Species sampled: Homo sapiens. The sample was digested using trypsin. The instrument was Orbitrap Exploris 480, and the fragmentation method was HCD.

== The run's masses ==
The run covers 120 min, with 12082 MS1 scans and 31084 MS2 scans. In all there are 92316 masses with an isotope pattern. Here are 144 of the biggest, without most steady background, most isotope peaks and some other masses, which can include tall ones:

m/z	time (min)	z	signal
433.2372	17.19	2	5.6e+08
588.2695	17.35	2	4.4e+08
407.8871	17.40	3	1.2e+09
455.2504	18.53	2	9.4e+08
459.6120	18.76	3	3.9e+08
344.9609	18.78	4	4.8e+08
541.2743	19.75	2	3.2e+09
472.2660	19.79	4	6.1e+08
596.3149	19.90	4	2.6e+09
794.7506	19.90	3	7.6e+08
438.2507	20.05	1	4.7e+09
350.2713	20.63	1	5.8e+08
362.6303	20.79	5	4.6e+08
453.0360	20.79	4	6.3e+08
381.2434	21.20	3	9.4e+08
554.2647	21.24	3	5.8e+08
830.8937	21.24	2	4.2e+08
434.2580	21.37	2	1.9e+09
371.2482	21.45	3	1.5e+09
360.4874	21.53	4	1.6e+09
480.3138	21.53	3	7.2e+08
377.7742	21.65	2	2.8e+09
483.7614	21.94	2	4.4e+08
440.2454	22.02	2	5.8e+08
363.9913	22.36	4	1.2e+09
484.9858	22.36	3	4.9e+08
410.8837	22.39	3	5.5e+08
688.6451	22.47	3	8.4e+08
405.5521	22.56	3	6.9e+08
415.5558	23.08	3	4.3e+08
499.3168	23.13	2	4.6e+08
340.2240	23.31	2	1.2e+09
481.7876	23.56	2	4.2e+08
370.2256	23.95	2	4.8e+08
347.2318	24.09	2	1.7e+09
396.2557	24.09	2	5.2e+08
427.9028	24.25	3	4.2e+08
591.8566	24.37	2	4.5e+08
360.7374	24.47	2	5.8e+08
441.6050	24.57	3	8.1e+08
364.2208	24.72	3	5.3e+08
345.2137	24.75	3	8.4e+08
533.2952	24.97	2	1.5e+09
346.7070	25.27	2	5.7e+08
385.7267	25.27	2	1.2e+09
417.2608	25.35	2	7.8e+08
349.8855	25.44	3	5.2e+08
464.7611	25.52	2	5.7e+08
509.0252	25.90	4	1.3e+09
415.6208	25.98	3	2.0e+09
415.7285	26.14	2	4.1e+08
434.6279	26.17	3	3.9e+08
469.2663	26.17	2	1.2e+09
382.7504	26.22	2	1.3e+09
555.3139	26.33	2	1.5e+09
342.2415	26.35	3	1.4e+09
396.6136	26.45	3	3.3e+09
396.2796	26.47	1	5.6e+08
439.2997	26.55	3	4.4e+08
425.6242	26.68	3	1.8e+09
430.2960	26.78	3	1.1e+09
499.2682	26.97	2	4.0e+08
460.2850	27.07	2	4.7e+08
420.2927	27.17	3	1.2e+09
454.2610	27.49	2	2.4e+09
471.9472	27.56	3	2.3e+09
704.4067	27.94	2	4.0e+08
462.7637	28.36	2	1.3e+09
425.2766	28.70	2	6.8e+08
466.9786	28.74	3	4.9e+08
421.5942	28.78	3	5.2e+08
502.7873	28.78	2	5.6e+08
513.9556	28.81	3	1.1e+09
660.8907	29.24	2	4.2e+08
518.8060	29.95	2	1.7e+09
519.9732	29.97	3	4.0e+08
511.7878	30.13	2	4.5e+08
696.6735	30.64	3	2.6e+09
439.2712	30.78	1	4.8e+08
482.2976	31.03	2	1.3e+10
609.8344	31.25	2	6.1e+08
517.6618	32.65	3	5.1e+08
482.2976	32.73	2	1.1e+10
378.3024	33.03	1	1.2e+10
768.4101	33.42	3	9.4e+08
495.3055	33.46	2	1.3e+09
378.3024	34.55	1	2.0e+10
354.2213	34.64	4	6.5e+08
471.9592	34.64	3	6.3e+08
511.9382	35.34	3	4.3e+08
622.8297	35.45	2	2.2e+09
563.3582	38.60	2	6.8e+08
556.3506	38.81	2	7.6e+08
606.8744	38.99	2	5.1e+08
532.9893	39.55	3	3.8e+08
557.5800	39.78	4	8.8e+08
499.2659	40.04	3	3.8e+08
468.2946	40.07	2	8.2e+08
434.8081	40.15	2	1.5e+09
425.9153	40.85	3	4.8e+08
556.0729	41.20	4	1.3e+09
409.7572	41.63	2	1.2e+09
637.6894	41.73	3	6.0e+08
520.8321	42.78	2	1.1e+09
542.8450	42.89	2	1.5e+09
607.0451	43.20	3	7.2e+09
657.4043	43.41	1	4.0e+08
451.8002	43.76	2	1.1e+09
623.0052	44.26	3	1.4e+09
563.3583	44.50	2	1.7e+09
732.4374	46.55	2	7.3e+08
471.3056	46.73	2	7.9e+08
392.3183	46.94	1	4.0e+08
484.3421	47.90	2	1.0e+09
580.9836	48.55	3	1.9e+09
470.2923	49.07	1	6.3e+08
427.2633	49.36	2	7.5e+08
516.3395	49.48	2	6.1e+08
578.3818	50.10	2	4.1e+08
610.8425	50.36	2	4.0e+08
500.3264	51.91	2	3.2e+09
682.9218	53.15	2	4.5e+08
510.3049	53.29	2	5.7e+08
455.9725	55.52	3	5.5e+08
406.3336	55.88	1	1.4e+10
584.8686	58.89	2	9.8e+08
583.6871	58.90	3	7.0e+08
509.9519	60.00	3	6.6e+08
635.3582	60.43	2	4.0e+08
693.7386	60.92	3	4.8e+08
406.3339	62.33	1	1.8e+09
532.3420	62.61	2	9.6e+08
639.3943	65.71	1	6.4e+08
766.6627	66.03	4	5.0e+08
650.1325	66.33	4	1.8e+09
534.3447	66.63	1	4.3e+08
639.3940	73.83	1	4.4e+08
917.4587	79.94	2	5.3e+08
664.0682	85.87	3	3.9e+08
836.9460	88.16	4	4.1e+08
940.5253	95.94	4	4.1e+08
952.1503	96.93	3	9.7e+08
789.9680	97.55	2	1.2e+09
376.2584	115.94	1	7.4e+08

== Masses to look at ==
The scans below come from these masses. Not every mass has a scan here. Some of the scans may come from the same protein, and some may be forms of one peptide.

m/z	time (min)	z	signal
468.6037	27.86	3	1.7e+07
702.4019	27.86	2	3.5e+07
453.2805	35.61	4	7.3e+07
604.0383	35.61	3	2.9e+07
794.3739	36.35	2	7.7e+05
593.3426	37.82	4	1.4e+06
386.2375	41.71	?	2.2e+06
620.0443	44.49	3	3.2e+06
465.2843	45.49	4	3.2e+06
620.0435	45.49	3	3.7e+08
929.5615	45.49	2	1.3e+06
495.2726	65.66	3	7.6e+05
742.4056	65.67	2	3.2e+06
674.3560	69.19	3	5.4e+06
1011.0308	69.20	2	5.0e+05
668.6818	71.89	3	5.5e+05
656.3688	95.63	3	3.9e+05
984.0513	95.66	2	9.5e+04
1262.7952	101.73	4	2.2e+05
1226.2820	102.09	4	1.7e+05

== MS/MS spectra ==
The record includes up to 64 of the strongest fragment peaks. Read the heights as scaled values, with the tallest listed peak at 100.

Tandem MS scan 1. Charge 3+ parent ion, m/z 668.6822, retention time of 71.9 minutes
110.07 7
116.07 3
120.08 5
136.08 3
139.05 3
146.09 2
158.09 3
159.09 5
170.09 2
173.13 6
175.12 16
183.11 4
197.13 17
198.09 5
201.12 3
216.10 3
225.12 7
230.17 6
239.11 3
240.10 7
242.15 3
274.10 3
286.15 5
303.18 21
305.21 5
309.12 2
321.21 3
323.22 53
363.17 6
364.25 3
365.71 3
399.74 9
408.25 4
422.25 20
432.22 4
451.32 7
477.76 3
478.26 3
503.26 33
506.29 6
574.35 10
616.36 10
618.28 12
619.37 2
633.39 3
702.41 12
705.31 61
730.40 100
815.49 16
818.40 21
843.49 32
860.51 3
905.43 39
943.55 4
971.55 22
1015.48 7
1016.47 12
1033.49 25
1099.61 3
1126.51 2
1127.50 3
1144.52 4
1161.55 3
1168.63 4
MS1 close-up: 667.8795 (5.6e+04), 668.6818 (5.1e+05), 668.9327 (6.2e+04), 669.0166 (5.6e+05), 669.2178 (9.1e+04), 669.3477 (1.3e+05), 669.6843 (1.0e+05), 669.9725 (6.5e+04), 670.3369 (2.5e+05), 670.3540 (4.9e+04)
Fragment annotation: y1 at 175.12 | y2 at 303.18 | y3 at 432.22 | y4 at 503.26 | y5 at 618.28 | y6 at 705.31 | y7 at 818.40 | y8 at 905.43 | y9 at 1033.49 | y10 at 1161.55 | b3 at 633.39 | b4 at 730.40 | b5 at 843.49 | b6 at 971.55 | b7 at 1099.61 | y1-17 at 158.09 | y2-17 at 286.15 | y9-18 at 1015.48 | y9-17 at 1016.47 | y10-17 at 1144.52 | b3-17 at 616.36 | b8-18 at 1168.63 | a4 at 702.41 | a5 at 815.49 | a6 at 943.55 | internal IS-28 at 173.13 | internal IS-18 at 183.11 | internal QS-18 at 198.09 | internal IS at 201.12 | internal QS at 216.10 | internal LQ at 242.15 | internal SDA at 274.10 | tag ion at 305.21
Putative peptide: [+304.2071]-QISN[-17.0265]LQQSISDAEQR, 50%; or [+304.2071]-Q[-17.0265]ISNLQQSISDAEQR, 25%
The site of the modification is ambiguous.
Protein: Keratin, type II cytoskeletal 1 (KRT1, P04264) (or a close relative), a common contaminant, if the peptide is right

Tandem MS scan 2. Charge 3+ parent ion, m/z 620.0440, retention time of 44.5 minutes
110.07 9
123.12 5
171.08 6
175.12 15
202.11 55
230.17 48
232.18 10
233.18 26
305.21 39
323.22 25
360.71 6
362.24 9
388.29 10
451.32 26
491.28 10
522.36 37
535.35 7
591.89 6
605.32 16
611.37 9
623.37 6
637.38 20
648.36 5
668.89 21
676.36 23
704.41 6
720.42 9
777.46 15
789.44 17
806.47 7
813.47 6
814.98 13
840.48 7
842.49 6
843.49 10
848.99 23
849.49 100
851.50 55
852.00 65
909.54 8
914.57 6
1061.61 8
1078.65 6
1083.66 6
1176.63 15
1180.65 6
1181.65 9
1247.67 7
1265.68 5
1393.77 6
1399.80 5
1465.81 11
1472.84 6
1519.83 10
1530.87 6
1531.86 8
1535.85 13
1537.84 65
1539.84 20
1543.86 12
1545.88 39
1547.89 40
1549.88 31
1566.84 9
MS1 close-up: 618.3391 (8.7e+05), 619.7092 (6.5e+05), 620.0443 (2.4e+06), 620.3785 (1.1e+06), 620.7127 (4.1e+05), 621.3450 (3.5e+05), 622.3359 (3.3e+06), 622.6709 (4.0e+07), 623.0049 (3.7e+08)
Fragment annotation: y1 at 451.32 | y2 at 522.36 | y3 at 637.38 | y4^2+ at 535.35 | y5^2+ at 591.89 | b1 at 362.24 | b2 at 491.28 | b3 at 605.32 | b4 at 676.36 | b5 at 789.44 | b6^2+ at 611.37 | b7^2+ at 668.89 | b8^2+ at 704.41 | a4 at 648.36 | tag ion at 305.21
Putative peptide: [+304.2071]-GENALK[+304.2071]DAK[+304.2071], 99%
Protein: Keratin, type II cytoskeletal 1 (KRT1, P04264) (or a close relative), a common contaminant

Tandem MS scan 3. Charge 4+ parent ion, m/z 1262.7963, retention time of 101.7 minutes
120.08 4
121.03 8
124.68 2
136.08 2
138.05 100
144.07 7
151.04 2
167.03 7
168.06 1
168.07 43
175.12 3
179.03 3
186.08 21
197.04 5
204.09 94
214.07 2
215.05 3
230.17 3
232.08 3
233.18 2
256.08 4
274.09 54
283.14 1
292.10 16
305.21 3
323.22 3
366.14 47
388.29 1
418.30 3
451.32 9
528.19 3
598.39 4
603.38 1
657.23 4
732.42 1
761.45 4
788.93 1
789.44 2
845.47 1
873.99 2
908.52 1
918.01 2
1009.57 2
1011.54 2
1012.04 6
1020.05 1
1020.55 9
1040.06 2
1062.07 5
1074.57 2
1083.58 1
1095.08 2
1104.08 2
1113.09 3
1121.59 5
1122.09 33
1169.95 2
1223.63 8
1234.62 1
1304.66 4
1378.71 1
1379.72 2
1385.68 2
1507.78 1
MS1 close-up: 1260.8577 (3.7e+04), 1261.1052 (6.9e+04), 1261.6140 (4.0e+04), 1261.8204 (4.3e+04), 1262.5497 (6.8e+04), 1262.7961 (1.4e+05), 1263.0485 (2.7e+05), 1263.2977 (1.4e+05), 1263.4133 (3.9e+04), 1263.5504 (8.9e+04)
Fragment annotation: y1 at 451.32 | y2 at 598.39 | y3 at 761.45 | y4 at 908.52 | y5 at 1009.57 | b1 at 418.30 | b3 at 603.38 | b4 at 732.42 | HexNAc fragment oxonium at 138.05 | HexNAc fragment oxonium at 144.07 | HexNAc-2H2O oxonium at 168.07 | HexNAc-H2O oxonium at 186.08 | HexNAc oxonium at 204.09 | NeuAc-H2O oxonium at 274.09 | NeuAc oxonium at 292.10 | HexHexNAc oxonium at 366.14 | Hex2HexNAc oxonium at 528.19 | HexHexNAcNeuAc oxonium at 657.23 | Y0^2+ at 1020.55 | Y1^2+ at 1122.09 | Y2^2+ at 1223.63 | Y3^2+ at 1304.66 | Y4^2+ at 1385.68 | immonium F at 120.08 | immonium Y at 136.08 | tag ion at 305.21
Putative peptide: [+304.2071]-LNAENNATFYFK[+304.2071], glycosylated (about 3008 Da of glycan, composition uncertain), 90%
Protein: Kininogen-1 (KNG1, P01042)

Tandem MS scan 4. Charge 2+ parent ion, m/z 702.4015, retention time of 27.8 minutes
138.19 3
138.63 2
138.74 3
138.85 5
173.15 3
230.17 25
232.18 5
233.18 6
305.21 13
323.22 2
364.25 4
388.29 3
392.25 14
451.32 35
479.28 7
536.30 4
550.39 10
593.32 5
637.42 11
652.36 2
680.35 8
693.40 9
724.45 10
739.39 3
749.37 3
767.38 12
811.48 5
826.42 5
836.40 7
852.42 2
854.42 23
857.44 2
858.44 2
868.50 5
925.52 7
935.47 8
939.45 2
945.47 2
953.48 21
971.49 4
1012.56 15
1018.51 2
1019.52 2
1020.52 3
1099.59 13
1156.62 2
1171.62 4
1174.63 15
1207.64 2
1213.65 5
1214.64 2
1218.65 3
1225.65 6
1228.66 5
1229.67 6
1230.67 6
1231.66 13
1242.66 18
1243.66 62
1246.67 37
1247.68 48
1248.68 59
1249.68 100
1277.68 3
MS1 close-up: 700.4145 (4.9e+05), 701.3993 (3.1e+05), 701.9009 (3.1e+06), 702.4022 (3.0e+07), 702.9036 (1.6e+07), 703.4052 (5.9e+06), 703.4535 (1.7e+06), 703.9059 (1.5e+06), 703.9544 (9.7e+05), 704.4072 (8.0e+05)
Fragment annotation: y1 at 451.32 | y2 at 550.39 | y3 at 637.42 | y4 at 724.45 | y5 at 811.48 | y6 at 868.50 | y7 at 925.52 | y8 at 1012.56 | b1 at 392.25 | b2 at 479.28 | b3 at 536.30 | b4 at 593.32 | b5 at 680.35 | b6 at 767.38 | b7 at 854.42 | b8 at 953.48 | b6-18 at 749.37 | b7-18 at 836.40 | b8-18 at 935.47 | a1 at 364.25 | a5 at 652.36 | a6 at 739.39 | a7 at 826.42 | p-18^2+ at 693.40 | tag ion at 305.21
Putative peptide: [+304.2071]-SSGGSSSVK[+304.2071], 99%
Protein: Keratin, type II cytoskeletal 1 (KRT1, P04264) (or a close relative), a common contaminant

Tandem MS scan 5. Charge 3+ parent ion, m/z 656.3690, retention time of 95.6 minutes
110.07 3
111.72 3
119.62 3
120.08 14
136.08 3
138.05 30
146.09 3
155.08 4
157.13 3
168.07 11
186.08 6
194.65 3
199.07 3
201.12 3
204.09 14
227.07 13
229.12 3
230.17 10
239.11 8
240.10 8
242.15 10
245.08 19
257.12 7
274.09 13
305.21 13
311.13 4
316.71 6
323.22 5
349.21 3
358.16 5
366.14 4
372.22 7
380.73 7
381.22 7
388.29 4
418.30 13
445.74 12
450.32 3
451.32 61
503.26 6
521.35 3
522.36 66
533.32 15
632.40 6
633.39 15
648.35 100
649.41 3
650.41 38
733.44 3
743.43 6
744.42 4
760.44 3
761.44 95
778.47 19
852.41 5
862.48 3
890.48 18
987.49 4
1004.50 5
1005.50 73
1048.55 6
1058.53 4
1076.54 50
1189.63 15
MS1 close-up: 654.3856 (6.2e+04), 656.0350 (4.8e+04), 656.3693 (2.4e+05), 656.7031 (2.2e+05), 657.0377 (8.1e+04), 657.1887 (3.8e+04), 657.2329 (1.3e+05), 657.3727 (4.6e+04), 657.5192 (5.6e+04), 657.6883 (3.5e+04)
Fragment annotation: y1 at 451.32 | y2 at 522.36 | y3 at 650.41 | y4 at 778.47 | b1 at 418.30 | b2 at 533.32 | b3 at 648.35 | b4 at 761.44 | b5 at 890.48 | b6 at 1005.50 | b7 at 1076.54 | b8 at 1189.63 | y3-18 at 632.40 | y3-17 at 633.39 | b4-18 at 743.43 | b6-18 at 987.49 | b7-18 at 1058.53 | a4 at 733.44 | a5 at 862.48 | a7 at 1048.55 | internal DL-28 at 201.12 | internal ED-18 at 227.07 | internal DL at 229.12 | internal LQ at 242.15 | internal ED at 245.08 | internal QQ at 257.12 | internal DLE at 358.16 | tag ion at 305.21
Putative peptide: [+304.2071]-LN[+0.9840]DLEDALQQAK[+304.2071], 99%
Protein: Keratin, type II cytoskeletal 1 (KRT1, P04264) (or a close relative), a common contaminant

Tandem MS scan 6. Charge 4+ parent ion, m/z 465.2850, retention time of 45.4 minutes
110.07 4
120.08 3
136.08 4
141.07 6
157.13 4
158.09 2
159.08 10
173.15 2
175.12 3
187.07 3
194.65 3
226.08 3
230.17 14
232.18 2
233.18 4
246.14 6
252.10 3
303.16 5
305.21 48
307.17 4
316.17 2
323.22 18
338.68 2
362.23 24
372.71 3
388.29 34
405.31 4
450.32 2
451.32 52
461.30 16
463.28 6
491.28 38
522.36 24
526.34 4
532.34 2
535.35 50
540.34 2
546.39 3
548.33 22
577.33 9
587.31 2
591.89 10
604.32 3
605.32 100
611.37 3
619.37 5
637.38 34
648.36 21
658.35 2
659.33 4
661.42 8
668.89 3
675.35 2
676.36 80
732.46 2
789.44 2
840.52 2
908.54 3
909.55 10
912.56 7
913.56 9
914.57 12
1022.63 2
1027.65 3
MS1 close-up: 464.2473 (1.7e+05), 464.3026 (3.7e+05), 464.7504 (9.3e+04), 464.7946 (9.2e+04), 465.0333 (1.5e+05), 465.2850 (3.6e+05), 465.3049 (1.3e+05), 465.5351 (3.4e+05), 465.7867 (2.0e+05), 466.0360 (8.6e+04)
The same neutral mass as scan 2, at another charge. Recurring here: scan 2's b5, b6^2+, b7^2+, y1, y2, y3, y4^2+ and y5^2+.
Fragment annotation: y1 at 451.32 | y2 at 522.36 | y3 at 637.38 | y4^2+ at 535.35 | y5^2+ at 591.89 | b1 at 362.23 | b2 at 491.28 | b3 at 605.32 | b4 at 676.36 | b5 at 789.44 | b6^2+ at 611.37 | b7^2+ at 668.89 | y3-18 at 619.37 | y4-18^2+ at 526.34 | b3-18 at 587.31 | b4-18 at 658.35 | b4-17 at 659.33 | a2 at 463.28 | a3 at 577.33 | a4 at 648.36 | internal DA-28 at 159.08 | internal DA at 187.07 | internal LK[+304.2071] at 546.39 | internal K[+304.2071]D at 548.33 | internal LK[+304.2071]D at 661.42 | internal ALK[+304.2071]D at 732.46 | tag ion at 305.21
Putative peptide: [+304.2071]-GENALK[+304.2071]DAK[+304.2071], 99%
Protein: Keratin, type II cytoskeletal 1 (KRT1, P04264) (or a close relative), a common contaminant

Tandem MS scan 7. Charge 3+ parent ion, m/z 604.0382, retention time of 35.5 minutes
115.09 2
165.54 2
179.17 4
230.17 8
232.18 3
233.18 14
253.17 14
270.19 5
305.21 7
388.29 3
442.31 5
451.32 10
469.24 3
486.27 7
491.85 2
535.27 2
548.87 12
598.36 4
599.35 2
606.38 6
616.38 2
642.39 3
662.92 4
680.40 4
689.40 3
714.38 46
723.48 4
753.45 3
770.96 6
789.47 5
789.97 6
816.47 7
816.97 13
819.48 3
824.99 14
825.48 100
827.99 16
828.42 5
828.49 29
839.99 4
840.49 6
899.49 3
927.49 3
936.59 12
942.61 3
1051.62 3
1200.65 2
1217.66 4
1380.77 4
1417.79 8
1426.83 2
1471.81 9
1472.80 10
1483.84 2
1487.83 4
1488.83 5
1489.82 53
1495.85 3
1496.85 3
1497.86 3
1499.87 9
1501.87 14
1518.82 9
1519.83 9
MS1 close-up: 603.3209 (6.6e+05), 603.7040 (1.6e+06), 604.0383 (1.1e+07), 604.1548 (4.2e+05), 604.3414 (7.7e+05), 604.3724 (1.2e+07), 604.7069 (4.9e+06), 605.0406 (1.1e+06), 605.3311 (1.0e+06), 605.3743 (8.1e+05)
Fragment annotation: y1 at 451.32 | y2^2+ at 442.31 | y3^2+ at 491.85 | y4^2+ at 548.87 | y5^2+ at 606.38 | y6^2+ at 662.92 | y8^2+ at 770.96 | b2 at 270.19 | b4 at 486.27 | b5 at 599.35 | b6 at 714.38 | b7 at 828.42 | b8 at 927.49 | b9^2+ at 680.40 | b2-17 at 253.17 | b4-17 at 469.24 | a8 at 899.49 | p-17^3+ at 598.36 | tag ion at 305.21
Putative peptide: LRSEIDNVK[+304.2071]K[+304.2071], 99%
Protein: Keratin, type II cytoskeletal 1 (KRT1, P04264) (or a close relative), a common contaminant

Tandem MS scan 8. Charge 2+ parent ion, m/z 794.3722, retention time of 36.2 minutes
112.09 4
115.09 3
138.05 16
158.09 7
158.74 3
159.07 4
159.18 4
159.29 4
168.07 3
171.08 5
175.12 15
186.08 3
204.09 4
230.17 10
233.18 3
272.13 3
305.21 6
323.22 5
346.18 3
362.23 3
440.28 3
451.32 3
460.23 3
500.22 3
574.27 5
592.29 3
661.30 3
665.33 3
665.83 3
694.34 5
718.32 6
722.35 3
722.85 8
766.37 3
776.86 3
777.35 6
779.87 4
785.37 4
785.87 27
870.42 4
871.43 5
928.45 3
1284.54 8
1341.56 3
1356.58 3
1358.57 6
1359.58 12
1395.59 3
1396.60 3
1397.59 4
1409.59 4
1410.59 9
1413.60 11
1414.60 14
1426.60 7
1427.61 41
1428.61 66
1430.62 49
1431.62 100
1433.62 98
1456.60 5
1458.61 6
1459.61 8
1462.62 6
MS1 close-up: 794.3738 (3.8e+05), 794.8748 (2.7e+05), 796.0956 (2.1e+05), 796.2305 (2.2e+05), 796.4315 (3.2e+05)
Fragment annotation: y1 at 175.12 | y4 at 346.18 | y6 at 460.23 | y8 at 574.27 | y9 at 661.30 | y10 at 718.32 | b1 at 362.23 | b7 at 870.42 | y1-17 at 158.09 | y3-17 at 272.13 | y7-17 at 500.22 | p-18^2+ at 785.37 | immonium R-17 at 112.09 | tag ion at 305.21
Putative peptide: [+304.2071]-GSGGGSYGSGGGGGGGR, 90%
Protein: Keratin, type II cytoskeletal 1 (KRT1, P04264) (or a close relative), a common contaminant

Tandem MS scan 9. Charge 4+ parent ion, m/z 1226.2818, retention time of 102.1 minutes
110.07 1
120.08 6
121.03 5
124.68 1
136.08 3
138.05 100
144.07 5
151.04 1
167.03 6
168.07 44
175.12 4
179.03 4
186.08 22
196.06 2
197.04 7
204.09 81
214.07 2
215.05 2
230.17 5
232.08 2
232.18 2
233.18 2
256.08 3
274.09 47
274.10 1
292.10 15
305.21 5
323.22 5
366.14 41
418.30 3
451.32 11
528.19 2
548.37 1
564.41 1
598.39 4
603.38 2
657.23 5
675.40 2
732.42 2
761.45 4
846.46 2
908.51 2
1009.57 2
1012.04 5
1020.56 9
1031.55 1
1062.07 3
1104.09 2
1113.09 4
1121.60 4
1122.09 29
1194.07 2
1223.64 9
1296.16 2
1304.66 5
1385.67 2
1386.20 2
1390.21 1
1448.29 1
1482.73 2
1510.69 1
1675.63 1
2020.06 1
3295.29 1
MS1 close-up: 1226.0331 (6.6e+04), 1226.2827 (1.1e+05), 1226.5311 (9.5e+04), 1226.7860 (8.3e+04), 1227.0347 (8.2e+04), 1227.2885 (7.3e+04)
Fragment annotation: y1 at 451.32 | y2 at 598.39 | y3 at 761.45 | y4 at 908.51 | y5 at 1009.57 | b1 at 418.30 | b3 at 603.38 | b4 at 732.42 | b5 at 846.46 | b7 at 1031.55 | HexNAc fragment oxonium at 138.05 | HexNAc fragment oxonium at 144.07 | HexNAc-2H2O oxonium at 168.07 | HexNAc-H2O oxonium at 186.08 | HexNAc oxonium at 204.09 | NeuAc-H2O oxonium at 274.09 | NeuAc oxonium at 292.10 | HexHexNAc oxonium at 366.14 | Hex2HexNAc oxonium at 528.19 | HexHexNAcNeuAc oxonium at 657.23 | Y0^2+ at 1020.56 | Y1^2+ at 1122.09 | Y2^2+ at 1223.64 | Y3^2+ at 1304.66 | immonium F at 120.08 | immonium Y at 136.08 | tag ion at 305.21
Putative peptide: [+304.2071]-LNAENN[+2861.0001]ATFYFK[+304.2071] selected as M+1, 90%
Protein: Kininogen-1 (KNG1, P01042)

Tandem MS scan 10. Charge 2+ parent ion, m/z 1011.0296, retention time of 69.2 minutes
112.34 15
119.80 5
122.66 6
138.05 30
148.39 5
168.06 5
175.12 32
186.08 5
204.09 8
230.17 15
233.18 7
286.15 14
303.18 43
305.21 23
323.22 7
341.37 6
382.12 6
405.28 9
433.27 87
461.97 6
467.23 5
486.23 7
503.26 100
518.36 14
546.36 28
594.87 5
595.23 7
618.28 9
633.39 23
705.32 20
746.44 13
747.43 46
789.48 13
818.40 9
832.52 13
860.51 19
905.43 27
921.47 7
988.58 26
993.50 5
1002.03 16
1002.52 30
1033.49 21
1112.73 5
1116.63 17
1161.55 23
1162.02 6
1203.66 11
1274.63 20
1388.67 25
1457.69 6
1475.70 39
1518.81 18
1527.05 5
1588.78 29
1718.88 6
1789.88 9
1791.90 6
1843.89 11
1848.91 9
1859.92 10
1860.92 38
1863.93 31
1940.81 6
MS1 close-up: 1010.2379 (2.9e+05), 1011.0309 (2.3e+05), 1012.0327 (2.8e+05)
Fragment annotation: y1 at 175.12 | y2 at 303.18 | y4 at 503.26 | y5 at 618.28 | y6 at 705.32 | y7 at 818.40 | y8 at 905.43 | y9 at 1033.49 | y10 at 1161.55 | y11 at 1274.63 | y12 at 1388.67 | y13 at 1475.70 | y14 at 1588.78 | b1 at 433.27 | b2 at 546.36 | b3 at 633.39 | b4 at 747.43 | b5 at 860.51 | b6 at 988.58 | b7 at 1116.63 | b8 at 1203.66 | b11 at 1518.81 | b13 at 1718.88 | y2-17 at 286.15 | y4-17 at 486.23 | y13-18 at 1457.69 | a1 at 405.28 | a2 at 518.36 | a5 at 832.52 | p-18^2+ at 1002.03 | p-17^2+ at 1002.52 | tag ion at 305.21
Putative peptide: [+304.2071]-QISNLQQSISDAEQR, 99%
Protein: Keratin, type II cytoskeletal 1 (KRT1, P04264) (or a close relative), a common contaminant

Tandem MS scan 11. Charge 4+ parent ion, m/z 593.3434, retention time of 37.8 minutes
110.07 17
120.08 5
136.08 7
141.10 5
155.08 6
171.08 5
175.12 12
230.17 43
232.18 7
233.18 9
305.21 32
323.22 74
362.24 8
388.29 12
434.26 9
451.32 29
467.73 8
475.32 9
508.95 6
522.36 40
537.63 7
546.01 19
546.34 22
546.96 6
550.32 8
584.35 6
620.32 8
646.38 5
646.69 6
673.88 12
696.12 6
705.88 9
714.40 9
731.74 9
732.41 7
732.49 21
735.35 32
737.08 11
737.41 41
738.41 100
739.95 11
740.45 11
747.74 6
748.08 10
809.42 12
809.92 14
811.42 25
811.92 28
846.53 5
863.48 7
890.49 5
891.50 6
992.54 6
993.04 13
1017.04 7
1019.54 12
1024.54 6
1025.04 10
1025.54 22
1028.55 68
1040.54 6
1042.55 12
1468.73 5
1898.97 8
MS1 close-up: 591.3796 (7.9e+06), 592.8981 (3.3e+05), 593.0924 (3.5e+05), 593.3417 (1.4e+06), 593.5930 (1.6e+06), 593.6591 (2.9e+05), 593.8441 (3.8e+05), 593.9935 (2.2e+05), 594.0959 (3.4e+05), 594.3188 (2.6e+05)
Fragment annotation: y1 at 451.32 | y2 at 522.36 | y4 at 732.49 | y5 at 846.53 | y9^3+ at 546.01 | y10^3+ at 584.35 | y12^3+ at 646.38 | b1 at 434.26 | b3 at 620.32 | b4 at 735.35 | b8^3+ at 508.95 | b9^3+ at 546.96 | b9-17^2+ at 811.42 | tag ion at 305.21 | y9^3+ isotope at 546.34 | b9-17^2+ isotope at 811.92
Putative peptide: [+304.2071]-EGEDNSK[+304.2071]RNPIAK[+304.2071], 99%
Protein: Desmoglein-1 (DSG1, Q02413) (or a close relative), a common contaminant

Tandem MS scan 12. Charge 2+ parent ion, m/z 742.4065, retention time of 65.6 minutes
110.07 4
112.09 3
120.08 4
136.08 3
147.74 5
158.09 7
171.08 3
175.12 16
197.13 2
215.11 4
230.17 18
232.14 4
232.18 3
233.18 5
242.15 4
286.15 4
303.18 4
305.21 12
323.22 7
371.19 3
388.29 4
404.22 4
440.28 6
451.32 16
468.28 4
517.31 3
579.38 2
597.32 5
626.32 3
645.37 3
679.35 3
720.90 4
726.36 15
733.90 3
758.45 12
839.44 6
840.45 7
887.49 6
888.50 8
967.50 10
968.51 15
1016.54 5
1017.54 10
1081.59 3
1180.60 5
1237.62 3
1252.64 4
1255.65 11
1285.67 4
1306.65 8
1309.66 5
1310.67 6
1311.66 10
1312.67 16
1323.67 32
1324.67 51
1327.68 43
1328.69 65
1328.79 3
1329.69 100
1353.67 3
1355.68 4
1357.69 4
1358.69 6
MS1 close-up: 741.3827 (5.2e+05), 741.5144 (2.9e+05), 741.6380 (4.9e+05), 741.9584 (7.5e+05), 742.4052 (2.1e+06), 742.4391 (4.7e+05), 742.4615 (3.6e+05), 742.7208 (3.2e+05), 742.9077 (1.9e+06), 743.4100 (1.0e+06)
Fragment annotation: y1 at 175.12 | y2 at 232.14 | y3 at 303.18 | y4 at 404.22 | y5 at 517.31 | y6 at 645.37 | y7 at 758.45 | y8 at 887.49 | y9 at 1016.54 | b1 at 468.28 | b2 at 597.32 | b3 at 726.36 | b4 at 839.44 | b5 at 967.50 | y1-17 at 158.09 | y2-17 at 215.11 | y3-17 at 286.15 | a1 at 440.28 | immonium R-17 at 112.09 | immonium Y at 136.08 | tag ion at 305.21
Putative peptide: [+304.2071]-YEELQITAGR, 99%
Protein: Keratin, type II cytoskeletal 1 (KRT1, P04264) (or a close relative), a common contaminant

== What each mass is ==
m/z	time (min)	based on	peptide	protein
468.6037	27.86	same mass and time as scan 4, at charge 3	[+304.2071]-SSGGSSSVK[+304.2071]	KRT1 (or a close relative), a contaminant
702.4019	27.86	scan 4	[+304.2071]-SSGGSSSVK[+304.2071]	KRT1 (or a close relative), a contaminant
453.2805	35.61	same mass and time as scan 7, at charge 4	LRSEIDNVK[+304.2071]K[+304.2071]	KRT1 (or a close relative), a contaminant
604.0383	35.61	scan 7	LRSEIDNVK[+304.2071]K[+304.2071]	KRT1 (or a close relative), a contaminant
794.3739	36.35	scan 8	[+304.2071]-GSGGGSYGSGGGGGGGR	KRT1 (or a close relative), a contaminant
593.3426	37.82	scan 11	[+304.2071]-EGEDNSK[+304.2071]RNPIAK[+304.2071]	DSG1 (or a close relative), a contaminant
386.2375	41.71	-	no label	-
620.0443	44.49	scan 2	[+304.2071]-GENALK[+304.2071]DAK[+304.2071]	KRT1 (or a close relative), a contaminant
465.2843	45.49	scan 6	[+304.2071]-GENALK[+304.2071]DAK[+304.2071]	KRT1 (or a close relative), a contaminant
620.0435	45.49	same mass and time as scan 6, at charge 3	[+304.2071]-GENALK[+304.2071]DAK[+304.2071]	KRT1 (or a close relative), a contaminant
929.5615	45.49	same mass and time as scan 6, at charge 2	[+304.2071]-GENALK[+304.2071]DAK[+304.2071]	KRT1 (or a close relative), a contaminant
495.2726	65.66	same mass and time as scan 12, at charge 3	[+304.2071]-YEELQITAGR	KRT1 (or a close relative), a contaminant
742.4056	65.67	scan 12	[+304.2071]-YEELQITAGR	KRT1 (or a close relative), a contaminant
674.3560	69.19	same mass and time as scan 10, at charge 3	[+304.2071]-QISNLQQSISDAEQR	KRT1 (or a close relative), a contaminant
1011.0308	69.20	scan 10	[+304.2071]-QISNLQQSISDAEQR	KRT1 (or a close relative), a contaminant
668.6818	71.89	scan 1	[+304.2071]-QISN[-17.0265]LQQSISDAEQR (only a guess)	KRT1 (or a close relative), a contaminant, if the peptide is right
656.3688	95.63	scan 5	[+304.2071]-LN[+0.9840]DLEDALQQAK[+304.2071]	KRT1 (or a close relative), a contaminant
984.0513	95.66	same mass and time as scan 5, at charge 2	[+304.2071]-LN[+0.9840]DLEDALQQAK[+304.2071]	KRT1 (or a close relative), a contaminant
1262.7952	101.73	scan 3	[+304.2071]-LNAENNATFYFK[+304.2071] carrying about 3008 Da of N-glycan of unsettled composition	KNG1
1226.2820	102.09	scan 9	[+304.2071]-LNAENN[+2861.0001]ATFYFK[+304.2071] selected as M+1	KNG1

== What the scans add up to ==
- Scans 2, 4, 5, 6, 7, 8, 10 and 12: 7 peptides of Keratin, type II cytoskeletal 1 (KRT1, P04264), a common contaminant. These scans cover residues 377-386, 408-441, 444-455, 533-549 and 625-633 of its 644 residues. 1 of the peptides could also come from a close relative. Scan 1 may belong here too.